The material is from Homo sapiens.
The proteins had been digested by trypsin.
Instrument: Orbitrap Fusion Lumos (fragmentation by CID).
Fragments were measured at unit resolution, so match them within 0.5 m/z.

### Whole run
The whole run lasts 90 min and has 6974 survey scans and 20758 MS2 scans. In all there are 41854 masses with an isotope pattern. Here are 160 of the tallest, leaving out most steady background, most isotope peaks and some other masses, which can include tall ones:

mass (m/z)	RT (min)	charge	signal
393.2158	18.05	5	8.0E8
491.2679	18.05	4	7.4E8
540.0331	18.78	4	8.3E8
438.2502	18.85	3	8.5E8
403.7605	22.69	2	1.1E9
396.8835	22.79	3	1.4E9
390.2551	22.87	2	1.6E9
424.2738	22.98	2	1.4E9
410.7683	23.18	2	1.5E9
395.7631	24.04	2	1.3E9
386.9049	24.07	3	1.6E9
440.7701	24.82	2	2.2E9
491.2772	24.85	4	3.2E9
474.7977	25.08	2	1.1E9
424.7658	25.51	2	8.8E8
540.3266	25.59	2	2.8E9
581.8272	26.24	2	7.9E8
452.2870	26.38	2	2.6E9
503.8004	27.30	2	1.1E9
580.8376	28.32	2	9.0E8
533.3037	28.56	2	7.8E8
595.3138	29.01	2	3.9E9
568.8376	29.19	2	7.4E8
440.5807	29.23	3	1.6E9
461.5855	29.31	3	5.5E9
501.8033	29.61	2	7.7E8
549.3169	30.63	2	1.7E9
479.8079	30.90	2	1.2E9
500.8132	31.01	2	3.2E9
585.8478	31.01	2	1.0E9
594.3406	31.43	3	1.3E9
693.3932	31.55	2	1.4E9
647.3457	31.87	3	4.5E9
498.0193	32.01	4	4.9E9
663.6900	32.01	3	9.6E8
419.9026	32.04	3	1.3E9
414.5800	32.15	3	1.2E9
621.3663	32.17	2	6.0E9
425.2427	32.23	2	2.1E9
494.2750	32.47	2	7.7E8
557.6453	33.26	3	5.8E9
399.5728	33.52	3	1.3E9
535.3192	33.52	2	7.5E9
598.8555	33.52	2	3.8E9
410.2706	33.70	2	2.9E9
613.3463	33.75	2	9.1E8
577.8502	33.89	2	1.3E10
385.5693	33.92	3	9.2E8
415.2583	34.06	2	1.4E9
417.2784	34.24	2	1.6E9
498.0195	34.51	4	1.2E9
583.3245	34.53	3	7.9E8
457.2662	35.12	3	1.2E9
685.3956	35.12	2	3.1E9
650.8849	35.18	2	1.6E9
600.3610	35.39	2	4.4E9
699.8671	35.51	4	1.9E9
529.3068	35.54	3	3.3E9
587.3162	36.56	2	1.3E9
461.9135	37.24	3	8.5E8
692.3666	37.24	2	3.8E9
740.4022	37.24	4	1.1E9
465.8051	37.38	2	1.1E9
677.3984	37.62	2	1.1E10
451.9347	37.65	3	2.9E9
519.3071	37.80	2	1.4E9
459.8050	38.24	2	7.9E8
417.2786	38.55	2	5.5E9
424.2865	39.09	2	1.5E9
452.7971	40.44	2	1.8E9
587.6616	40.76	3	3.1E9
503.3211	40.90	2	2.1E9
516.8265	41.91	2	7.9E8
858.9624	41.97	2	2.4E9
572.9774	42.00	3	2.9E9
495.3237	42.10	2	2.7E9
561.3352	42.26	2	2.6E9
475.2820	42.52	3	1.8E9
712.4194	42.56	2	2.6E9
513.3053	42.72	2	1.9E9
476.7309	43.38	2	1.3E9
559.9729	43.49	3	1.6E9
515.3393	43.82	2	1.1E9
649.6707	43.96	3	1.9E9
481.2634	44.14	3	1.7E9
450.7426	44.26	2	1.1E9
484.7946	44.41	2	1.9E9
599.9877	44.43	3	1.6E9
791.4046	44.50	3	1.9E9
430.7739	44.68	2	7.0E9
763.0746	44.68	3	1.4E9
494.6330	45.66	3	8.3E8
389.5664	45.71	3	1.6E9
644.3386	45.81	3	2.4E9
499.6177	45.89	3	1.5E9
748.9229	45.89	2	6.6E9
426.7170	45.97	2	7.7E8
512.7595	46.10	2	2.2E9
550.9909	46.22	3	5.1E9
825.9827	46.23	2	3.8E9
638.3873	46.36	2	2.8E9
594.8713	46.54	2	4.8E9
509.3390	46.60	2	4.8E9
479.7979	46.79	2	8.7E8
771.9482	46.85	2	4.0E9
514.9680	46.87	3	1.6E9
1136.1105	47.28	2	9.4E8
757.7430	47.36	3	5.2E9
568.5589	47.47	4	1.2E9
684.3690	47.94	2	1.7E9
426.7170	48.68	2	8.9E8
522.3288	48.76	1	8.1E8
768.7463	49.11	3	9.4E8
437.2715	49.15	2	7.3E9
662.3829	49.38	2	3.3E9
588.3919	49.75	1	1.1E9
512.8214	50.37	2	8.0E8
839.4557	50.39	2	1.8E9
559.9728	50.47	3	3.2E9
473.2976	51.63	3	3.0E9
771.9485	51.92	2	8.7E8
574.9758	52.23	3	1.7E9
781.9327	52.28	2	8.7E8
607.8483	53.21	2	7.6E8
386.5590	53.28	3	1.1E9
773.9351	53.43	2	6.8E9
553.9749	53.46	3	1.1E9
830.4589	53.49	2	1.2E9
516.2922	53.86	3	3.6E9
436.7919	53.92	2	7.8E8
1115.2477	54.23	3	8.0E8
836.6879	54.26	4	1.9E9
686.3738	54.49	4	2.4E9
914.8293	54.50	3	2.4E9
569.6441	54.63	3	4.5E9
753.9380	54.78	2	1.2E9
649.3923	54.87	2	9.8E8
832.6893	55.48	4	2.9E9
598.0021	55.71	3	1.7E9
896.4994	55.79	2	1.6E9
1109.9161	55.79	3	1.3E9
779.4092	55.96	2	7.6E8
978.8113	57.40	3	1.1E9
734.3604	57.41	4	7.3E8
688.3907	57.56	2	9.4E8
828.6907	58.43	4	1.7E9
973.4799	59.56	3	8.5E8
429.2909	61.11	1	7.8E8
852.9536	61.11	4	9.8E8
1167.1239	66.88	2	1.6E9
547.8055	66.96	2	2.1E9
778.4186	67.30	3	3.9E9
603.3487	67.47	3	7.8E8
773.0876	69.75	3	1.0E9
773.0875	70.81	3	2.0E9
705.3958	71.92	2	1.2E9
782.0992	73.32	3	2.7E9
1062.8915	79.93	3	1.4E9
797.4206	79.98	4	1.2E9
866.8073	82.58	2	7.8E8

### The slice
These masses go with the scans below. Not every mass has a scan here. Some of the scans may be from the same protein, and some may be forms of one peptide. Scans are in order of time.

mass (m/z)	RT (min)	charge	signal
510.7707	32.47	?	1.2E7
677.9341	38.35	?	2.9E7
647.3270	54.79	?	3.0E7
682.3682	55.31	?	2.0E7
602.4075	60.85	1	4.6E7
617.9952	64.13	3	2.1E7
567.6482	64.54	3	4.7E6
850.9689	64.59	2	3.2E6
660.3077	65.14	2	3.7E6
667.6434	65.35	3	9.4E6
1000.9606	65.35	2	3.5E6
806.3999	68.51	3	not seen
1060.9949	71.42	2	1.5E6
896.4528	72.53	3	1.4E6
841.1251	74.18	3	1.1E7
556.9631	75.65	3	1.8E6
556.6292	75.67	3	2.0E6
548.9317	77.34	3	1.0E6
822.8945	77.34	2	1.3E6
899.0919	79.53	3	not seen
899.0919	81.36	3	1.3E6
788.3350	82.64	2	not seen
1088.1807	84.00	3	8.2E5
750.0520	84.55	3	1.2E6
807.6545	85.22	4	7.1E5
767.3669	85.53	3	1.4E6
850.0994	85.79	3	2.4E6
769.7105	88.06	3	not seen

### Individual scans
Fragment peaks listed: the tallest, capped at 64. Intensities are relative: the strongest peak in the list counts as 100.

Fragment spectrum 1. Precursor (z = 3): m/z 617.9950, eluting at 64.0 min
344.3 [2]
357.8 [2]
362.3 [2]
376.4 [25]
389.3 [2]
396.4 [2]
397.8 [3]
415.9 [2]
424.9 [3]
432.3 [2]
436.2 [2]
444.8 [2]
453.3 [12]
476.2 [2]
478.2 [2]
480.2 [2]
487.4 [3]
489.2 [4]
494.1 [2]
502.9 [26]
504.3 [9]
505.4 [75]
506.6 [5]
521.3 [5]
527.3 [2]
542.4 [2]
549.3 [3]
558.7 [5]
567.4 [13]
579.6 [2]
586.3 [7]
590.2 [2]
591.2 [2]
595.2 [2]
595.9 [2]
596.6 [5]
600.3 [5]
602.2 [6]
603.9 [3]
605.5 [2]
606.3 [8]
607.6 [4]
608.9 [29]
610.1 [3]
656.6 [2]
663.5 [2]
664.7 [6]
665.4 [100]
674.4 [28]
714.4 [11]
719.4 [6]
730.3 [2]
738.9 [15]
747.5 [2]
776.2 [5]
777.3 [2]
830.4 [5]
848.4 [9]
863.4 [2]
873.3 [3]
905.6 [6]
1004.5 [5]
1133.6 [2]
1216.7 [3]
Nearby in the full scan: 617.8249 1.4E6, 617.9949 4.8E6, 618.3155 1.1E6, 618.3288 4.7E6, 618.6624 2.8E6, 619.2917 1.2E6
Peak annotations: y1 = 376.4, b6²⁺ = 453.3, b2 = 478.2, b7²⁺ = 502.9, y2 = 505.4, y2 iso1 = 506.6, a3 = 521.3, b3 = 549.3, b8²⁺ = 567.4, y3-H2O = 600.3, b9-H2O²⁺ = 608.9, b10-H2O²⁺ = 665.4, b10²⁺ = 674.4, y4 = 719.4, b11²⁺ = 738.9, y5-H2O = 830.4, y5 = 848.4, b6 = 905.6, b7 = 1004.5, b8 = 1133.6
Candidate peptides:
* (+229.16)-C(+45.99)VANNQVETLEK(+229.16) 99%

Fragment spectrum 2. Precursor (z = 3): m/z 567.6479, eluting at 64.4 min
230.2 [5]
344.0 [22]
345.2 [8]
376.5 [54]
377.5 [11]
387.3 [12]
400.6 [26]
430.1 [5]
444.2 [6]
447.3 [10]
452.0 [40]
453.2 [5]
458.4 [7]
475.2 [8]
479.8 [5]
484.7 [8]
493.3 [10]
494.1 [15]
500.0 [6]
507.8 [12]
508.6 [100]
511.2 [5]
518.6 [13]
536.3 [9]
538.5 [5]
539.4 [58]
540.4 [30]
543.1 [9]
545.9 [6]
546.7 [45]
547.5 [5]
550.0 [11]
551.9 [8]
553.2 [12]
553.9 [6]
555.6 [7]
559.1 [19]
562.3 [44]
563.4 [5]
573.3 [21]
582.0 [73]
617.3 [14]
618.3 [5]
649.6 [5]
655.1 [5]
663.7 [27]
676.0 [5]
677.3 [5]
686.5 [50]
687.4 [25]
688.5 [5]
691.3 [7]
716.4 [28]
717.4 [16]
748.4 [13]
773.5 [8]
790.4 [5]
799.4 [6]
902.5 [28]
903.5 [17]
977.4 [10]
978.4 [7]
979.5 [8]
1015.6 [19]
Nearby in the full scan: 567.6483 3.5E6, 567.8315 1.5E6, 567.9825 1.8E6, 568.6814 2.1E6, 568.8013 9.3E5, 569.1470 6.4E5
Peak annotations: y3²⁺ = 344.0, y1 = 376.5, y1 iso1 = 377.5, b7²⁺ = 387.3, y4²⁺ = 400.6, b8²⁺ = 452.0, y6²⁺ = 493.3, b9²⁺ = 508.6, y2 = 539.4, y7²⁺ = 543.1, b10²⁺ = 582.0, b5 = 617.3, b5 iso1 = 618.3, b11²⁺ = 663.7, y3 = 686.5, y3 iso1 = 687.4, b6 = 716.4, b6 iso1 = 717.4, b7 = 773.5, y4 = 799.4, b8 = 902.5, b8 iso1 = 903.5, b9 = 1015.6
Candidate peptides:
* (+229.16)-GSGSVVGELM(+15.99)YK(+229.16) 99%

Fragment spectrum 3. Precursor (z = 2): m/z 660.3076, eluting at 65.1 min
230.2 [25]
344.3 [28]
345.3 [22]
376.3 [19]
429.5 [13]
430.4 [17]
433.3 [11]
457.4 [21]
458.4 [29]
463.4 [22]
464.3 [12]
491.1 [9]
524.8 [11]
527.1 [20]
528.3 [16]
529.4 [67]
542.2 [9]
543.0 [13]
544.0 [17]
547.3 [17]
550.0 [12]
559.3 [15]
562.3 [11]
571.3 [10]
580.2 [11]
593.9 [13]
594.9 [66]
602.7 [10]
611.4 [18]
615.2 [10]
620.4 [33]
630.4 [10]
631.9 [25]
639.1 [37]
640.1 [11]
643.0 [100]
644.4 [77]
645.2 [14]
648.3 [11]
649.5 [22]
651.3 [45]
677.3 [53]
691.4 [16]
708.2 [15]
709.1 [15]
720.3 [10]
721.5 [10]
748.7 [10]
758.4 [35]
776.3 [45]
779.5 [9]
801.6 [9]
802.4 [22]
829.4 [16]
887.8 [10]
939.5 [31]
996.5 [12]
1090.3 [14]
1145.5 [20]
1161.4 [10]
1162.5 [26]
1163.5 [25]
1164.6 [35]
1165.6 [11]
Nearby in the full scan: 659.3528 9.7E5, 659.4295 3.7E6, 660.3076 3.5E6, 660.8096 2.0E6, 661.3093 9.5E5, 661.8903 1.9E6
Peak annotations: b2 = 344.3, b3 = 491.1, y4-NH3 = 527.1, prec-H2O²⁺ = 651.3, b5 = 677.3, b6-H2O = 758.4, b6 = 776.3, y7 = 829.4, b7 = 939.5, b8 = 996.5, b9 = 1145.5
Candidate peptides:
* (+229.16)-GGFGEVYGC(+45.99)R 99%

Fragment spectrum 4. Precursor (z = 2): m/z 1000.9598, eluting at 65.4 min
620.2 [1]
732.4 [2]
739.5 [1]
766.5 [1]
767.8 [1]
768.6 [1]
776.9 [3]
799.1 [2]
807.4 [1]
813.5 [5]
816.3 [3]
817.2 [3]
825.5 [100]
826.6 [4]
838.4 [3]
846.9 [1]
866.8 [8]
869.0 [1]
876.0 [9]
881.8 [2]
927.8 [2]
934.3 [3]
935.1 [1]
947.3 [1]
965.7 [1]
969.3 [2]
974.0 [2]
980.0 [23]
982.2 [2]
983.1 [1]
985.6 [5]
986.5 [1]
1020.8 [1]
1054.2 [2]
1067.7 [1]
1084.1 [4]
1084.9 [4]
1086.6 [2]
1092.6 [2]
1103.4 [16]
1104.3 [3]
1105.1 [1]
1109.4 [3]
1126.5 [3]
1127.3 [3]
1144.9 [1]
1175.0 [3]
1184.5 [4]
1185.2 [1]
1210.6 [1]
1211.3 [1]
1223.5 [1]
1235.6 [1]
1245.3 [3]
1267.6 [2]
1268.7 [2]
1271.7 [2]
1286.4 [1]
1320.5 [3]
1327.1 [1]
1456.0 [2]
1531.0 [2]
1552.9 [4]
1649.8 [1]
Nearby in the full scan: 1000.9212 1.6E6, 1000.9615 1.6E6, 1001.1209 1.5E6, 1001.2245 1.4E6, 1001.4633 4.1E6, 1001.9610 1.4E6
Peak annotations: y12²⁺ = 776.9, b8 = 817.2, y13²⁺ = 825.5, y14²⁺ = 876.0, y7-H2O = 1109.4, y8 = 1184.5, y9 = 1271.7
Candidate peptides:
* C(+45.99)TTPPPSSGPTYQC(+45.99)LK(+229.16) 99%

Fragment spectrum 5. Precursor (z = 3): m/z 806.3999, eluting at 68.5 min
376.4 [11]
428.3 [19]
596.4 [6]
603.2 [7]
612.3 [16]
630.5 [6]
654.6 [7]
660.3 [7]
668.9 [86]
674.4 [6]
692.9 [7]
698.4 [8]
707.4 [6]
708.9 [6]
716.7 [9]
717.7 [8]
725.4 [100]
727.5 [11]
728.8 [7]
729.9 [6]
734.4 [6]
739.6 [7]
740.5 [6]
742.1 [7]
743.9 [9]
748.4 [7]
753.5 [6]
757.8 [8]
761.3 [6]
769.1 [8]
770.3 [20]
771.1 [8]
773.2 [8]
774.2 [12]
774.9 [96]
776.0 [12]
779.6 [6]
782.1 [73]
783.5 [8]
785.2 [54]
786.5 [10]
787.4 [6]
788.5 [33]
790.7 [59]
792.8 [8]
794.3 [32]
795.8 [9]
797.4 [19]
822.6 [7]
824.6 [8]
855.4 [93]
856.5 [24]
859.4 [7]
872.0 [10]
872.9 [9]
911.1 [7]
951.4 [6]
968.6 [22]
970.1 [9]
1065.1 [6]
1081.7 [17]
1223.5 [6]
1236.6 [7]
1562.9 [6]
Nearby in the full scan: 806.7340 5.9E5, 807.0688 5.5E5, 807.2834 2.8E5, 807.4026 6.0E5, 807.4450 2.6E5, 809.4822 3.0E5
Peak annotations: b2-NH3 or y7²⁺ = 428.3, b9²⁺ or y5-H2O = 612.3, y5 = 630.5, b10²⁺ = 668.9, b4 = 674.4, b11-H2O²⁺ = 716.7, b11²⁺ = 725.4, b5-H2O or y12-H2O²⁺ = 727.5, b12²⁺ = 782.1, y7 = 855.4, y7 iso1 = 856.5, b6 = 859.4, y8 = 968.6, b17²⁺ = 1065.1, y9 = 1081.7, b9 = 1223.5, b12 = 1562.9
Candidate peptides:
* (+229.16)-NTNDANSC(+45.99)QIIIPQNQVNR 90%

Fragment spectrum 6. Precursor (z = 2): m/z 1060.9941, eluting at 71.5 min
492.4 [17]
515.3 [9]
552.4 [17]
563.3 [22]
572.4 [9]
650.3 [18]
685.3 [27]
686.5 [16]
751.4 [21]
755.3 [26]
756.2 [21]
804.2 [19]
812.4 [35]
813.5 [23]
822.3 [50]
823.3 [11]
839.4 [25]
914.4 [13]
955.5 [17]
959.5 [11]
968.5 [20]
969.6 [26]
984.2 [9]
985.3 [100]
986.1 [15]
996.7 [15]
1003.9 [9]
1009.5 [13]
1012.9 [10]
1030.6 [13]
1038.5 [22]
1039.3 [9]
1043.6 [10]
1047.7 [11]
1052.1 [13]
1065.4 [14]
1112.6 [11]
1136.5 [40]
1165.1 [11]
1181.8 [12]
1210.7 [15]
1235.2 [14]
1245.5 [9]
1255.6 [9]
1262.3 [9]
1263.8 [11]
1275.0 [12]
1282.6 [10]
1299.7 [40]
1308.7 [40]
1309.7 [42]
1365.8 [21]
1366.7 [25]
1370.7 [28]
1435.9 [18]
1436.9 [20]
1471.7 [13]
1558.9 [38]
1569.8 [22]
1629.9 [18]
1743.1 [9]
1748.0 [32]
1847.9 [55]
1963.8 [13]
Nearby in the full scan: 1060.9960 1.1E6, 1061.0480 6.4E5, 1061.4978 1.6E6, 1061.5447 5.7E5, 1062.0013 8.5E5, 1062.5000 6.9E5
Peak annotations: b2 = 492.4, y4 = 552.4, b3 = 563.3, b5 = 751.4, b6 = 822.3, b6 iso1 = 823.3, y7 = 839.4, y8 = 968.5, b7 = 985.3, b8-H2O = 1038.5, prec-H2O²⁺ = 1052.1, y9 = 1065.4, y10 = 1136.5, b10 = 1282.6, y11 = 1299.7, y12 = 1370.7, b12-H2O = 1436.9, y13 = 1471.7, y14 = 1558.9, b13 = 1569.8, y15 = 1629.9, y16 = 1743.1, b15 = 1847.9
Candidate peptides:
* (+229.16)-C(+45.99)LASTAYAPEATDYDVR 99%

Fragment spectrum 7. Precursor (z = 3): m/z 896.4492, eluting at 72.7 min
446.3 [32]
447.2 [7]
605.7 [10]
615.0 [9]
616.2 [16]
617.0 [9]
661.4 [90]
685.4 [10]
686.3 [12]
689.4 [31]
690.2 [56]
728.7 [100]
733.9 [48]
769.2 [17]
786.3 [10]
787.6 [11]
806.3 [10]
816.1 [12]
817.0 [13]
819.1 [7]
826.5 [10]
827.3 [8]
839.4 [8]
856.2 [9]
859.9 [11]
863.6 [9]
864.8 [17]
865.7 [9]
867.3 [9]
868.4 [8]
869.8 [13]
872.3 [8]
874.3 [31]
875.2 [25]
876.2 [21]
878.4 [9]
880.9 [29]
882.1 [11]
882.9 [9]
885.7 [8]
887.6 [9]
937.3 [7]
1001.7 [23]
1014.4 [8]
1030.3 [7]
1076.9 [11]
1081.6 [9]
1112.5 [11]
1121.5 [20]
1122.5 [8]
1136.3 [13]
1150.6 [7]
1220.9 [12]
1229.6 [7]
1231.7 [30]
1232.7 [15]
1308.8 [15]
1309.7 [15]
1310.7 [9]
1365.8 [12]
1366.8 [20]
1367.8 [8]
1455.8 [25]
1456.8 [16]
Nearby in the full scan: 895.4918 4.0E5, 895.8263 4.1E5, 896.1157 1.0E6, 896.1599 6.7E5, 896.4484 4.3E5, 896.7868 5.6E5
Peak annotations: y4 = 446.3, y4 iso1 = 447.2, y11²⁺ = 616.2, b11²⁺ = 728.7, y7 = 806.3, b13²⁺ = 826.5, y20²⁺ or b18-H2O²⁺ = 1112.5, b18²⁺ = 1121.5, y11 = 1231.7, y11 iso1 = 1232.7, b11 = 1455.8, b11 iso1 = 1456.8
Candidate peptides:
* (+229.16)-FSDASYQSINIPVTQNM(+15.99)VPSSR isolated at M+1 40%

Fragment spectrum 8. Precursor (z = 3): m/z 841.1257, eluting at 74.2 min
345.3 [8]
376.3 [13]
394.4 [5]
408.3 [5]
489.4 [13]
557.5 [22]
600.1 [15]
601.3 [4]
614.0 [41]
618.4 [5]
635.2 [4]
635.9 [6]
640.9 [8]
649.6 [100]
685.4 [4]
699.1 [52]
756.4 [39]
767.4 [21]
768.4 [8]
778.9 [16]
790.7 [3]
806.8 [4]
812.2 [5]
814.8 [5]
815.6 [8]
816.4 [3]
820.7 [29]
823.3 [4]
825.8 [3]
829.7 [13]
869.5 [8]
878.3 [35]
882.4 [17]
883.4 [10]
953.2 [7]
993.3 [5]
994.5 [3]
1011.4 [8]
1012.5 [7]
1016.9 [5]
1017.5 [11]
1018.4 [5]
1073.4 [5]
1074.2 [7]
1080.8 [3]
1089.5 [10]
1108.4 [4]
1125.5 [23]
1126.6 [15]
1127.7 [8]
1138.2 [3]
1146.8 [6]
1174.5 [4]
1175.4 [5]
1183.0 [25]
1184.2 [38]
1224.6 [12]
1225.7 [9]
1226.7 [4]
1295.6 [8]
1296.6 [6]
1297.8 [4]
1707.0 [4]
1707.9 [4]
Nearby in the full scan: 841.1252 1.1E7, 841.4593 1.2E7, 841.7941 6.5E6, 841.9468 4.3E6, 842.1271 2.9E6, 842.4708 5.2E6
Peak annotations: b1 = 345.3, y1 = 376.3, b3²⁺ = 408.3, y2 = 489.4, b6²⁺ = 557.5, b7²⁺ = 614.0, y3 = 618.4, b8²⁺ = 649.6, b9²⁺ = 699.1, b10²⁺ = 756.4, y4 = 767.4, y4 iso1 = 768.4, b3 = 815.6, b3 iso1 = 816.4, b11²⁺ = 820.7, b12²⁺ = 878.3, y5 = 882.4, y5 iso1 = 883.4, y6-H2O = 993.3, y6 = 1011.4, b14²⁺ = 1016.9, y15²⁺ = 1089.5, y7-NH3 = 1108.4, y7 = 1125.5, y7 iso1 = 1126.6, y8 = 1224.6, y8 iso1 = 1225.7, y9 = 1295.6, y9 iso1 = 1296.6, y13 = 1707.0, y13 iso1 = 1707.9
Candidate peptides:
* (+229.16)-DLK(+229.16)PSNLAVNEDC(+45.99)ELK(+229.16) 99%

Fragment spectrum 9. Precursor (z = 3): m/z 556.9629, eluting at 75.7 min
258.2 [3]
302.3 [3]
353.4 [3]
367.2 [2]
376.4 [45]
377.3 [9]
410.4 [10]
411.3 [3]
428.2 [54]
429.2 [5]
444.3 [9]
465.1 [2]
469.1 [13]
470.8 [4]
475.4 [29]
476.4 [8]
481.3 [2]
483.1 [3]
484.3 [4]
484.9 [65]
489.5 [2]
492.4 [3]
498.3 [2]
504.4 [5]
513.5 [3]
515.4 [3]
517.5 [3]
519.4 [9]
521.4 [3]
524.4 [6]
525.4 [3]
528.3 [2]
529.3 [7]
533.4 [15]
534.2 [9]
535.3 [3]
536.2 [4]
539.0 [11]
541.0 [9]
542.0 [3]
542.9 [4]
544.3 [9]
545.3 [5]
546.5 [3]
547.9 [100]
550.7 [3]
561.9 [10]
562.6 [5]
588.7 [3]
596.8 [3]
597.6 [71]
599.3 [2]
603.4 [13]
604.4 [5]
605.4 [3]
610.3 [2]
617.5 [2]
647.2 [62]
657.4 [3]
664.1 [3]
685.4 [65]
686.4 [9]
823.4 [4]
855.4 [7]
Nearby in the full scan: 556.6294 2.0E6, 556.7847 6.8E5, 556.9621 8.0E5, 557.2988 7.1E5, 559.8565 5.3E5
Peak annotations: y1 = 376.4, y1 iso1 = 377.3, b6²⁺ = 469.1, y2 = 475.4, y2 iso1 = 476.4, b2 = 492.4, b7²⁺ = 533.4, b8²⁺ = 561.9, b9²⁺ = 597.6, y4 = 603.4, y4 iso1 = 604.4, b10²⁺ = 647.2, b5 = 823.4
Candidate peptides:
* (+229.16)-IC(+45.99)SEDLEGAVK(+229.16) isolated at M+1 90%

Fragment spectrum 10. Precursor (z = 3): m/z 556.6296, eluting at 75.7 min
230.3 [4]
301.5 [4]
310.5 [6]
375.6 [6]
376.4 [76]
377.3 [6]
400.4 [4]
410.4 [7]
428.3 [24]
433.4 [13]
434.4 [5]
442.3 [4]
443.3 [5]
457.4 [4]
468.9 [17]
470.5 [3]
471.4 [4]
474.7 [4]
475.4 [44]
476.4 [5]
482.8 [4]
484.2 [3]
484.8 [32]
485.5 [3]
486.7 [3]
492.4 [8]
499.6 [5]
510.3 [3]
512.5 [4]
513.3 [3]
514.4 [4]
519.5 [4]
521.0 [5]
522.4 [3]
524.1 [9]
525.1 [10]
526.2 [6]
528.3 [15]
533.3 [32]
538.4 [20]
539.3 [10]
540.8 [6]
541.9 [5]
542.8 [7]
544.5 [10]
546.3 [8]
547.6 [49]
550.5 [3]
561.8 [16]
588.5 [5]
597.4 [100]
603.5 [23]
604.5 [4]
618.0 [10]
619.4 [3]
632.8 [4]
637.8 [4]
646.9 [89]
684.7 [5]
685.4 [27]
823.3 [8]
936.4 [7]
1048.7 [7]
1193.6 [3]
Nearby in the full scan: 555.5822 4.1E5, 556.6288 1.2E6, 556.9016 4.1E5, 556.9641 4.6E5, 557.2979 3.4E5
Peak annotations: y1 = 376.4, y1 iso1 = 377.3, y2-H2O = 457.4, b6²⁺ = 468.9, y2 = 475.4, y2 iso1 = 476.4, b2 = 492.4, b7²⁺ = 533.3, b8²⁺ = 561.8, b9²⁺ = 597.4, y4 = 603.5, y4 iso1 = 604.5, b10²⁺ = 646.9, b5 = 823.3, b6 = 936.4, b9 = 1193.6
Candidate peptides:
* (+229.16)-IC(+45.99)SEDLEGAVK(+229.16) 99%

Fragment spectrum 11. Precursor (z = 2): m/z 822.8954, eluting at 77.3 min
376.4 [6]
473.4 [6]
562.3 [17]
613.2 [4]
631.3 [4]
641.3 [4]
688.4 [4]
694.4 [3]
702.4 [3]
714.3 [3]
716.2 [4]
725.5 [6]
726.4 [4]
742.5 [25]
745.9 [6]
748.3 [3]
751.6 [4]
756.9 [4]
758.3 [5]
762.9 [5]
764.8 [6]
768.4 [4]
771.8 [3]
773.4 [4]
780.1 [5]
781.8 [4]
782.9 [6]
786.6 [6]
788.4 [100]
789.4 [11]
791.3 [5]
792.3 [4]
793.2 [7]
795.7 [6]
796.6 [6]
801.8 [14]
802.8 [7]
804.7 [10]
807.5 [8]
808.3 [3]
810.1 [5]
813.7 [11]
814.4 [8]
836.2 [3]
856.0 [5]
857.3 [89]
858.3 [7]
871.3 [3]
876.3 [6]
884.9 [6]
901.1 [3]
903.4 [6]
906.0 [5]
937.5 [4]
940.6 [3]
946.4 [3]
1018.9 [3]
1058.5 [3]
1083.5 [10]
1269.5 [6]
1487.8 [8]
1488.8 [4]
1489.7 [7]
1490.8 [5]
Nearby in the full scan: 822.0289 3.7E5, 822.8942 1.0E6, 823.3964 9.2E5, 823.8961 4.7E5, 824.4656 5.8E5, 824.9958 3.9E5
Peak annotations: y1 = 376.4, y2 = 562.3, b3 = 613.2, a4 = 714.3, b4 = 742.5, y4 = 788.4, y4 iso1 = 789.4, prec-H2O²⁺ = 813.7, b5 = 857.3, b5 iso1 = 858.3, y5 = 903.4, b7 = 1083.5, b8 = 1269.5
Candidate peptides:
* (+229.16)-SC(+45.99)FEDPEWK(+229.16) 95%

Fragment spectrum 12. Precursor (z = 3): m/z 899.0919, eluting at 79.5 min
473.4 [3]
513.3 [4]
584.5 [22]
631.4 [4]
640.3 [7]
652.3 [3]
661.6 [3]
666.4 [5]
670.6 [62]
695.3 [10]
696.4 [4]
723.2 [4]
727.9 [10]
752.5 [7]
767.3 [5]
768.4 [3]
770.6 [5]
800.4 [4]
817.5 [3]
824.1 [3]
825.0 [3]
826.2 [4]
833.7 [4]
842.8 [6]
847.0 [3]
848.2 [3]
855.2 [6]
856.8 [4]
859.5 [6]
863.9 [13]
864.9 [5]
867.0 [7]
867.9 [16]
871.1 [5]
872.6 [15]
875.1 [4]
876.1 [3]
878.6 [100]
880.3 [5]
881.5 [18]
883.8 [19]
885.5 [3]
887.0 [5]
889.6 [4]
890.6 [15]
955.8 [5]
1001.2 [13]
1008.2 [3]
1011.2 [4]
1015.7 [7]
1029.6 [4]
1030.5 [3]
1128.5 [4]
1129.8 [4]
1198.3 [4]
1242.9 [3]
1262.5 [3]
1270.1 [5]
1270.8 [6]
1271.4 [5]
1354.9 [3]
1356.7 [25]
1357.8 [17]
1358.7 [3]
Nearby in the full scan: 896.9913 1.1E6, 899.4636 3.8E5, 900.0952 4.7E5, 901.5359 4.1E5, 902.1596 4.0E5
Peak annotations: y8²⁺ = 584.5, b4 = 666.4, y10²⁺ = 670.6, y6 = 695.3, y6 iso1 = 696.4, y11²⁺ = 727.9, b5 = 767.3, b5 iso1 = 768.4, b14²⁺ = 1001.2, b7 = 1029.6, b7 iso1 = 1030.5, b8 = 1128.5, y19²⁺ = 1198.3, b10 = 1356.7, b10 iso1 = 1357.8
Candidate peptides:
* (+229.16)-ASYDTLC(+45.99)VLDGDK(+229.16)DSVNC(+45.99)AR 99%

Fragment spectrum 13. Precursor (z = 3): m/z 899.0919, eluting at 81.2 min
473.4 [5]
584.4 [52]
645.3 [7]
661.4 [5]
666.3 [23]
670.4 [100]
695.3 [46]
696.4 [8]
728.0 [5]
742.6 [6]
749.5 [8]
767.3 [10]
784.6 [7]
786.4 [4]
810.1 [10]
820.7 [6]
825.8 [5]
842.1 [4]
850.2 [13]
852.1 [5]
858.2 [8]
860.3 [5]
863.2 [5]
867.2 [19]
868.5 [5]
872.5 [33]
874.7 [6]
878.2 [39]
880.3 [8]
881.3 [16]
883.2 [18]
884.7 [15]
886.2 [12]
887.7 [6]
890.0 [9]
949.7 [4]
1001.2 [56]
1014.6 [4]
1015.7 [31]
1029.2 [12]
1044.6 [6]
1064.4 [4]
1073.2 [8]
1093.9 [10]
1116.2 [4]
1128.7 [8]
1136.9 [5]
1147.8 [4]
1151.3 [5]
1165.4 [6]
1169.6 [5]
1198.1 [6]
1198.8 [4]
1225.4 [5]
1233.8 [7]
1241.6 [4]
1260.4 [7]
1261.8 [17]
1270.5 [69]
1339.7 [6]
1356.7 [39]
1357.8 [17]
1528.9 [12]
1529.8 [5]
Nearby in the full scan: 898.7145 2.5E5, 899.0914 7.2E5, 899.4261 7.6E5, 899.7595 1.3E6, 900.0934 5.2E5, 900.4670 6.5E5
Same precursor as scan 12, but 2 min later. Shared peaks include that scan's b8, b10, b14²⁺, y6, y8²⁺, y10²⁺, y11²⁺ and y19²⁺.
Peak annotations: y8²⁺ = 584.4, b4 = 666.3, y10²⁺ = 670.4, y6 = 695.3, y6 iso1 = 696.4, y11²⁺ = 728.0, b5 = 767.3, y12²⁺ = 784.6, y7 = 810.1, b6 = 880.3, b14²⁺ = 1001.2, y16²⁺ = 1015.7, b7 = 1029.2, b15²⁺ = 1044.6, y17²⁺ = 1073.2, b16²⁺ = 1093.9, b8 = 1128.7, b17²⁺ = 1151.3, y19²⁺ = 1198.1, b18²⁺ = 1225.4, b9 = 1241.6, y10 = 1339.7, b10 = 1356.7, b10 iso1 = 1357.8, b12 = 1528.9, b12 iso1 = 1529.8
Candidate peptides:
* (+229.16)-ASYDTLC(+45.99)VLDGDK(+229.16)DSVNC(+45.99)AR 99%

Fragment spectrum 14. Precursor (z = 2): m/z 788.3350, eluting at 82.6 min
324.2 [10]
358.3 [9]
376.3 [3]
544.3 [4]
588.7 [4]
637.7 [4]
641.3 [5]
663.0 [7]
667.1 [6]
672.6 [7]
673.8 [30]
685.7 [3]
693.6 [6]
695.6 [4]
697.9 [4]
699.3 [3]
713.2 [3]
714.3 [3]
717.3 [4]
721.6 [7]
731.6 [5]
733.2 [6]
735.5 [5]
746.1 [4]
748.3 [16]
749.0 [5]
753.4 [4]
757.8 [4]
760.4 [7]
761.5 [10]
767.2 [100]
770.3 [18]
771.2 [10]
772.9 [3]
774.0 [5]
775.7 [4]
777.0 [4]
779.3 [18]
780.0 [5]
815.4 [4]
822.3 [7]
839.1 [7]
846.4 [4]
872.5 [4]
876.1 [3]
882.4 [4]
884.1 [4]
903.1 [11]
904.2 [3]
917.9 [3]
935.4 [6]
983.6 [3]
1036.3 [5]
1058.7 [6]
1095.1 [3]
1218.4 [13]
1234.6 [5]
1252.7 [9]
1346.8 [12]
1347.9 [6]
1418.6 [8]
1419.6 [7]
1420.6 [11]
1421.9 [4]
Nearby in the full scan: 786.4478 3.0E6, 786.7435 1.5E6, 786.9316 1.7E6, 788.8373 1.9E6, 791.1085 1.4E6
Peak annotations: y2 = 324.2, b1 = 358.3, b2 = 544.3, y5 = 641.3, prec-H2O²⁺ = 779.3, b4 = 822.3, y7 = 903.1, y7 iso1 = 904.2, b5 = 935.4, y9 = 1218.4, b8-H2O = 1234.6, b8 = 1252.7
Candidate peptides:
* (+229.16)-QWEC(+45.99)LTSEC(+45.99)R 99%

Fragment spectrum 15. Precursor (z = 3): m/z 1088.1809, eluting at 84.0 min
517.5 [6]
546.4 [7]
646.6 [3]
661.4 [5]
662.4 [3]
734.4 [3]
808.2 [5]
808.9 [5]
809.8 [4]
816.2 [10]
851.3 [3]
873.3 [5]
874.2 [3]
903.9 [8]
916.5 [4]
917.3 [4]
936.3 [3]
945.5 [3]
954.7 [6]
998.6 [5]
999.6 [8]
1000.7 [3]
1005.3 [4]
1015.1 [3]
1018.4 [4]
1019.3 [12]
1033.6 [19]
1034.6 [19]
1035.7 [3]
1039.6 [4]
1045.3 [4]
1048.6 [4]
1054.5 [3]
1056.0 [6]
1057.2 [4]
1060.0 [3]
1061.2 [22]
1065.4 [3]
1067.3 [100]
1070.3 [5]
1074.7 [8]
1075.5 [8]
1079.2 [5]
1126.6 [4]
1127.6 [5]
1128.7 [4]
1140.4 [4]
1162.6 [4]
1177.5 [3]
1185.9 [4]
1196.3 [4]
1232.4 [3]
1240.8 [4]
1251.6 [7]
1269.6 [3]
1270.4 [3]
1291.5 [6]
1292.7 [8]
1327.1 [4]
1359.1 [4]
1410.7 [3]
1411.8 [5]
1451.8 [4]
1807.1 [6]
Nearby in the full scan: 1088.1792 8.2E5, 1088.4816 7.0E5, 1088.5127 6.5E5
Peak annotations: y3 = 546.4, y4 = 661.4, b5 = 851.3, y8 = 1033.6, y18²⁺ = 1039.6, b7 = 1127.6, b7 iso1 = 1128.7, y9 = 1162.6
Candidate peptides:
* (+229.16)-NMNC(+45.99)IEM(+15.99)GGNPLENSGFEPGAFDGLK(+229.16) isolated at M+1 50%
* (+229.16)-NM(+15.99)NC(+45.99)IEMGGNPLENSGFEPGAFDGLK(+229.16) isolated at M+1 15%
* (+229.16)-NMNC(+45.99)IEM(+15.99)GGNPLEN(+0.98)SGFEPGAFDGLK(+229.16) 10%
* (+229.16)-NMNC(+45.99)IEMGGNP(+15.99)LENSGFEPGAFDGLK(+229.16) isolated at M+1 5%

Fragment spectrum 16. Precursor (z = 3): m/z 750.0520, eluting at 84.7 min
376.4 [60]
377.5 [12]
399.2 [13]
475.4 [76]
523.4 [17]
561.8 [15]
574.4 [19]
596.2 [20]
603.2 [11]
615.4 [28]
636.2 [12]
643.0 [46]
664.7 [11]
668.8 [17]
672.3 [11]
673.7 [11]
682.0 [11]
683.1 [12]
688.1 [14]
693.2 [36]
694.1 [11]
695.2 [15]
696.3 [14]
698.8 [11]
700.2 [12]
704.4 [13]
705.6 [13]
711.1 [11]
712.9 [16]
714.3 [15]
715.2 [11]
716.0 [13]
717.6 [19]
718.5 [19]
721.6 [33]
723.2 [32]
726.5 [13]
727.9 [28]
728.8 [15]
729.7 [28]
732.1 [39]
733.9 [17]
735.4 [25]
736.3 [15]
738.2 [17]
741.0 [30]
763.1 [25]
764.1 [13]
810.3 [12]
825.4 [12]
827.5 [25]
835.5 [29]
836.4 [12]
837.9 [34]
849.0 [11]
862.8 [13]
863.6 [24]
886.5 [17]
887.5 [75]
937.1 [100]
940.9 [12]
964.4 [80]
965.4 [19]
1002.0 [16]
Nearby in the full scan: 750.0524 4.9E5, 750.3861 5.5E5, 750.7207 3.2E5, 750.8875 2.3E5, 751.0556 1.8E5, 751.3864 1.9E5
Peak annotations: y1 = 376.4, y1 iso1 = 377.5, y2 = 475.4, y3 = 574.4, y9²⁺ = 643.0, b12²⁺ = 682.0, y4 = 723.2, b7 = 835.5, b7 iso1 = 836.4, b14²⁺ = 837.9, y5 = 886.5, b15²⁺ = 887.5, b16²⁺ = 937.1, b8 = 964.4, b8 iso1 = 965.4
Candidate peptides:
* (+229.16)-TGGTAAFEPSVDYC(+45.99)VVK(+229.16) 99%

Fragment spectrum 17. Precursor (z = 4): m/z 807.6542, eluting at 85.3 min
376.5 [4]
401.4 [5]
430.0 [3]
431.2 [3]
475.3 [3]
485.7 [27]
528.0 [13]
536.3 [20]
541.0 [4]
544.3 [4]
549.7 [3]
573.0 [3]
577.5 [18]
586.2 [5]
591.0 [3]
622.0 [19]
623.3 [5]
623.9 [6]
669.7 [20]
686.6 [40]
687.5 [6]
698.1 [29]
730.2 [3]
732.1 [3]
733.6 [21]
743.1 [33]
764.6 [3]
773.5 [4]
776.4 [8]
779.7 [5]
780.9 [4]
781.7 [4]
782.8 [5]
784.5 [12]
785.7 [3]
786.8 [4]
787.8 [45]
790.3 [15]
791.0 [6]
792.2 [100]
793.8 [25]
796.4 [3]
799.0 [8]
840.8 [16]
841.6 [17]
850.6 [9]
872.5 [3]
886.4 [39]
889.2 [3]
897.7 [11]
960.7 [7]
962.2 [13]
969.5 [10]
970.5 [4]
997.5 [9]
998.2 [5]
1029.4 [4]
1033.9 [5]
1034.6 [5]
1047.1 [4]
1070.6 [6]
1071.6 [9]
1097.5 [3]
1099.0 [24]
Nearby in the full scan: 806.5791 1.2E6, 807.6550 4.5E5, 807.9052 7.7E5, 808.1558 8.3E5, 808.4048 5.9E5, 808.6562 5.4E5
Peak annotations: y2 = 475.3, b9²⁺ = 622.0, b10²⁺ = 686.6, b4 = 730.2, b11²⁺ = 743.1, b12-H2O²⁺ = 784.5, b12²⁺ = 793.8, b13-H2O²⁺ or b5-NH3 = 841.6, b13²⁺ = 850.6, y13²⁺ = 872.5, b14²⁺ = 886.4, b17²⁺ = 1099.0
Candidate peptides:
* (+229.16)-AYHEQLTVAEITNAC(+45.99)FEPANQM(+15.99)VK(+229.16) 99%

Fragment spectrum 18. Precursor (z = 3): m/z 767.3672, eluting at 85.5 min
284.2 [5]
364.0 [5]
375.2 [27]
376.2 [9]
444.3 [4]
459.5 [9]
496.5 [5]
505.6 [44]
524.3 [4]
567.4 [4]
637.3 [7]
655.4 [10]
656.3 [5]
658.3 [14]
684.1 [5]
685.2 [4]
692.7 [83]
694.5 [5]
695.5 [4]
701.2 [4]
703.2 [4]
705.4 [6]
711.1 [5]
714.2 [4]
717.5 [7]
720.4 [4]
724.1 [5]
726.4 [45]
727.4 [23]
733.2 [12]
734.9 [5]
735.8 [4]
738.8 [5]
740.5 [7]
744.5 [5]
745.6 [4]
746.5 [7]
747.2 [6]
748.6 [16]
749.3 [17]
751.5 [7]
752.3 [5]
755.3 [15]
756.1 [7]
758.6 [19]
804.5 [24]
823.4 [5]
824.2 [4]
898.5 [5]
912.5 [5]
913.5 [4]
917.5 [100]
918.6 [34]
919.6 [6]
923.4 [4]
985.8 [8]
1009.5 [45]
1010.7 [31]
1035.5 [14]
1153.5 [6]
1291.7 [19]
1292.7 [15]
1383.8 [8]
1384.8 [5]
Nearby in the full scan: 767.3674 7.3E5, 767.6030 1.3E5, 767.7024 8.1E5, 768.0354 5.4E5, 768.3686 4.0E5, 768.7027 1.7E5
Peak annotations: y7²⁺ = 364.0, y4 = 444.3, b7²⁺ = 459.5, y10²⁺ = 505.6, b5 = 655.4, b5 iso1 = 656.3, y13²⁺ = 692.7, y7 = 726.4, y7 iso1 = 727.4, y14²⁺ = 749.3, b6 = 804.5, y15²⁺ = 823.4, y9 = 912.5, b7 = 917.5, b7 iso1 = 918.6, y10 = 1009.5, y10 iso1 = 1010.7, b10 = 1291.7, b10 iso1 = 1292.7, y13 = 1383.8, y13 iso1 = 1384.8
Candidate peptides:
* (+229.16)-GPDGVC(+45.99)IPC(+45.99)QPGEPGQLVGR 90%

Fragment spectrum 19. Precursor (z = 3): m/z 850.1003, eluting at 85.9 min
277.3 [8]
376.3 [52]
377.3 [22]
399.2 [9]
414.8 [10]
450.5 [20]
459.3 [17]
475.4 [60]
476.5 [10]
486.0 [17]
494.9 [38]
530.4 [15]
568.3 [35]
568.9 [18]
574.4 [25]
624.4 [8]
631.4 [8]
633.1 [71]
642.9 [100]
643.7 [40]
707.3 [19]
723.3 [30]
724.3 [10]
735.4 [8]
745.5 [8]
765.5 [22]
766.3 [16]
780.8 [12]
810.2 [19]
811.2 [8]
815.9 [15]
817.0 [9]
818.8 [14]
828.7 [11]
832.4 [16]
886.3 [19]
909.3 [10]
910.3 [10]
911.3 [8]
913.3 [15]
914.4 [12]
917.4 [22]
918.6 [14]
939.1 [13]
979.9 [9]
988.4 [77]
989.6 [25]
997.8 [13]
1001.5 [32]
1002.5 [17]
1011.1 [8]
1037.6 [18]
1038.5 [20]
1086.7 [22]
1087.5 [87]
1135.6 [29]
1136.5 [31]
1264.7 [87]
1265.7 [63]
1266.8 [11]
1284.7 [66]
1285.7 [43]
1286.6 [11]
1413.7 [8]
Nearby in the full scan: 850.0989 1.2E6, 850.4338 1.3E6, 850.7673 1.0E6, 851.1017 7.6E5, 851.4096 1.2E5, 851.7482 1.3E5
Relative to scan 16, this peptide measures about 300.14 Da heavier. Shared peaks include that scan's y1, y2, y3, y4, y5 and y9²⁺. Moved by the same mass, divided by the ion's charge: scan 16's b7 to 1135.6 (b10 here), b8 to 1264.7 (b11 here), b12²⁺ to 832.4 (b15²⁺ here), b15²⁺ to 1037.6 (b18²⁺ here).
Peak annotations: y1 = 376.3, y2 = 475.4, y2 iso1 = 476.5, b9²⁺ = 494.9, b3 = 530.4, b10²⁺ = 568.3, y3 = 574.4, b4 = 631.4, b11²⁺ = 633.1, y9²⁺ = 642.9, y10²⁺ = 707.3, y4 = 723.3, y4 iso1 = 724.3, b6 = 745.5, b14-H2O²⁺ = 765.5, y11²⁺ = 780.8, b15²⁺ = 832.4, y5 = 886.3, b16²⁺ = 913.3, b8 = 917.4, b8 iso1 = 918.6, y6 = 1001.5, y6 iso1 = 1002.5, b18²⁺ = 1037.6, b10 = 1135.6, b11 = 1264.7, b11 iso1 = 1265.7, y9 = 1284.7, y9 iso1 = 1285.7, y10 = 1413.7
Candidate peptides:
* (+229.16)-NSVTGGTAAFEPSVDYC(+45.99)VVK(+229.16) 99%

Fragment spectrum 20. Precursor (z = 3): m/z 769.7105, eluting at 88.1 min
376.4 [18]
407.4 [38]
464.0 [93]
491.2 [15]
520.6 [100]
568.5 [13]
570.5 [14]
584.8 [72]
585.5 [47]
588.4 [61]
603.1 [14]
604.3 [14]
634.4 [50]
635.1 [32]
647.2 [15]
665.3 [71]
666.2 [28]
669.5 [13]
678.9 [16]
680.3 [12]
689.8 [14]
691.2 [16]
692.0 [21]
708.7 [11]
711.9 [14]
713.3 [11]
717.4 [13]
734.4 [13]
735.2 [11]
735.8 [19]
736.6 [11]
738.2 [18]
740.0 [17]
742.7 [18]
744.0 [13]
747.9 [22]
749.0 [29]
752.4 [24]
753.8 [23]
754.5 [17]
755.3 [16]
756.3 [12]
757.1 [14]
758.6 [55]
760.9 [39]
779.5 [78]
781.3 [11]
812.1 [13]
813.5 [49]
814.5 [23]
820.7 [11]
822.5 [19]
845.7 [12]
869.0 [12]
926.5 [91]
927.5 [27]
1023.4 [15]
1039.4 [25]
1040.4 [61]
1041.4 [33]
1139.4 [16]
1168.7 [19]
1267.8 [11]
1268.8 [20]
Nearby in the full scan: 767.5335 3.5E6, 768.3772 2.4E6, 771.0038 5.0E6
Peak annotations: b5²⁺ = 407.4, y7²⁺ or b6²⁺ = 464.0, y8²⁺ = 520.6, y9²⁺ = 570.5, b8²⁺ = 584.8, b3 = 588.4, b9²⁺ = 634.4, y5-H2O = 647.2, y5 = 665.3, y5 iso1 = 666.2, y11²⁺ or b10²⁺ = 691.2, y12²⁺ = 747.9, y6 = 779.5, y13²⁺ = 812.1, b5 = 813.5, b5 iso1 = 814.5, y7 or b6 = 926.5, b7 = 1039.4, y8 = 1040.4, y8 iso1 = 1041.4, y9 = 1139.4, b8 = 1168.7, b9 = 1267.8
Candidate peptides:
* (+229.16)-VMQPQILEVNFNPDC(+45.99)ER 99%

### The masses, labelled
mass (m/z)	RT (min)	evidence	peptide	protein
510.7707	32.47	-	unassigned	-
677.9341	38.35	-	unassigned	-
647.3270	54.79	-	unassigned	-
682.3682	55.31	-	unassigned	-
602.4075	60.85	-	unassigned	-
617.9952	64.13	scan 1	(+229.16)-C(+45.99)VANNQVETLEK(+229.16)	LRPPRC
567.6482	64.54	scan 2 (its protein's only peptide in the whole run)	(+229.16)-GSGSVVGELM(+15.99)YK(+229.16)	SLC25A12 (rests on one peptide)
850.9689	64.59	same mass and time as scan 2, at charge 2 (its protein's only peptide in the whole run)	(+229.16)-GSGSVVGELM(+15.99)YK(+229.16)	SLC25A12 (rests on one peptide)
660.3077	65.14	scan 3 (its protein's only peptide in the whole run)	(+229.16)-GGFGEVYGC(+45.99)R	GRK2 (or a close relative) (rests on one peptide)
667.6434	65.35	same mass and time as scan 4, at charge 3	C(+45.99)TTPPPSSGPTYQC(+45.99)LK(+229.16)	PLG
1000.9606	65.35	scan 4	C(+45.99)TTPPPSSGPTYQC(+45.99)LK(+229.16)	PLG
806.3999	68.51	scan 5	(+229.16)-NTNDANSC(+45.99)QIIIPQNQVNR	GDI2 (or a close relative)
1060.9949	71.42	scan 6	(+229.16)-C(+45.99)LASTAYAPEATDYDVR	LOXL1
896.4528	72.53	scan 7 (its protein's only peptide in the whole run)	(+229.16)-FSDASYQSINIPVTQNM(+15.99)VPSSR isolated at M+1 (only a guess)	C5, if the peptide is right (rests on one peptide)
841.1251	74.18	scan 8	(+229.16)-DLK(+229.16)PSNLAVNEDC(+45.99)ELK(+229.16)	MAPK14
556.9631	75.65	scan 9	(+229.16)-IC(+45.99)SEDLEGAVK(+229.16) isolated at M+1	ELAPOR1
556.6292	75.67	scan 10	(+229.16)-IC(+45.99)SEDLEGAVK(+229.16)	ELAPOR1
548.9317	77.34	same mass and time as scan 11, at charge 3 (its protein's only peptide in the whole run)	(+229.16)-SC(+45.99)FEDPEWK(+229.16)	MYBBP1A (rests on one peptide)
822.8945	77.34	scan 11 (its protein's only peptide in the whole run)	(+229.16)-SC(+45.99)FEDPEWK(+229.16)	MYBBP1A (rests on one peptide)
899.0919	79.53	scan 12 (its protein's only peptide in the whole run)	(+229.16)-ASYDTLC(+45.99)VLDGDK(+229.16)DSVNC(+45.99)AR	USP9X (rests on one peptide)
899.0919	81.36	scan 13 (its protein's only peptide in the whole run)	(+229.16)-ASYDTLC(+45.99)VLDGDK(+229.16)DSVNC(+45.99)AR	USP9X (rests on one peptide)
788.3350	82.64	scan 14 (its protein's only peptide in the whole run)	(+229.16)-QWEC(+45.99)LTSEC(+45.99)R	ECPAS (rests on one peptide)
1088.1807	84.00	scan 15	(+229.16)-NMNC(+45.99)IEM(+15.99)GGNPLENSGFEPGAFDGLK(+229.16) isolated at M+1 (uncertain)	BGN, if the peptide is right
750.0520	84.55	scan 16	(+229.16)-TGGTAAFEPSVDYC(+45.99)VVK(+229.16)	CAD
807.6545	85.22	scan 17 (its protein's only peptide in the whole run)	(+229.16)-AYHEQLTVAEITNAC(+45.99)FEPANQM(+15.99)VK(+229.16)	TUBA1C (rests on one peptide)
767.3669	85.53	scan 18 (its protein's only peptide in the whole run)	(+229.16)-GPDGVC(+45.99)IPC(+45.99)QPGEPGQLVGR	SLC27A4 (rests on one peptide)
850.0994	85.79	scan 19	(+229.16)-NSVTGGTAAFEPSVDYC(+45.99)VVK(+229.16)	CAD
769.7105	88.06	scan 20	(+229.16)-VMQPQILEVNFNPDC(+45.99)ER	TTLL12

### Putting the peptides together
- Scans 16 and 19: 2 peptides of Multifunctional protein CAD (CAD, P27708). These scans cover residues 720-739 of its 2225 residues.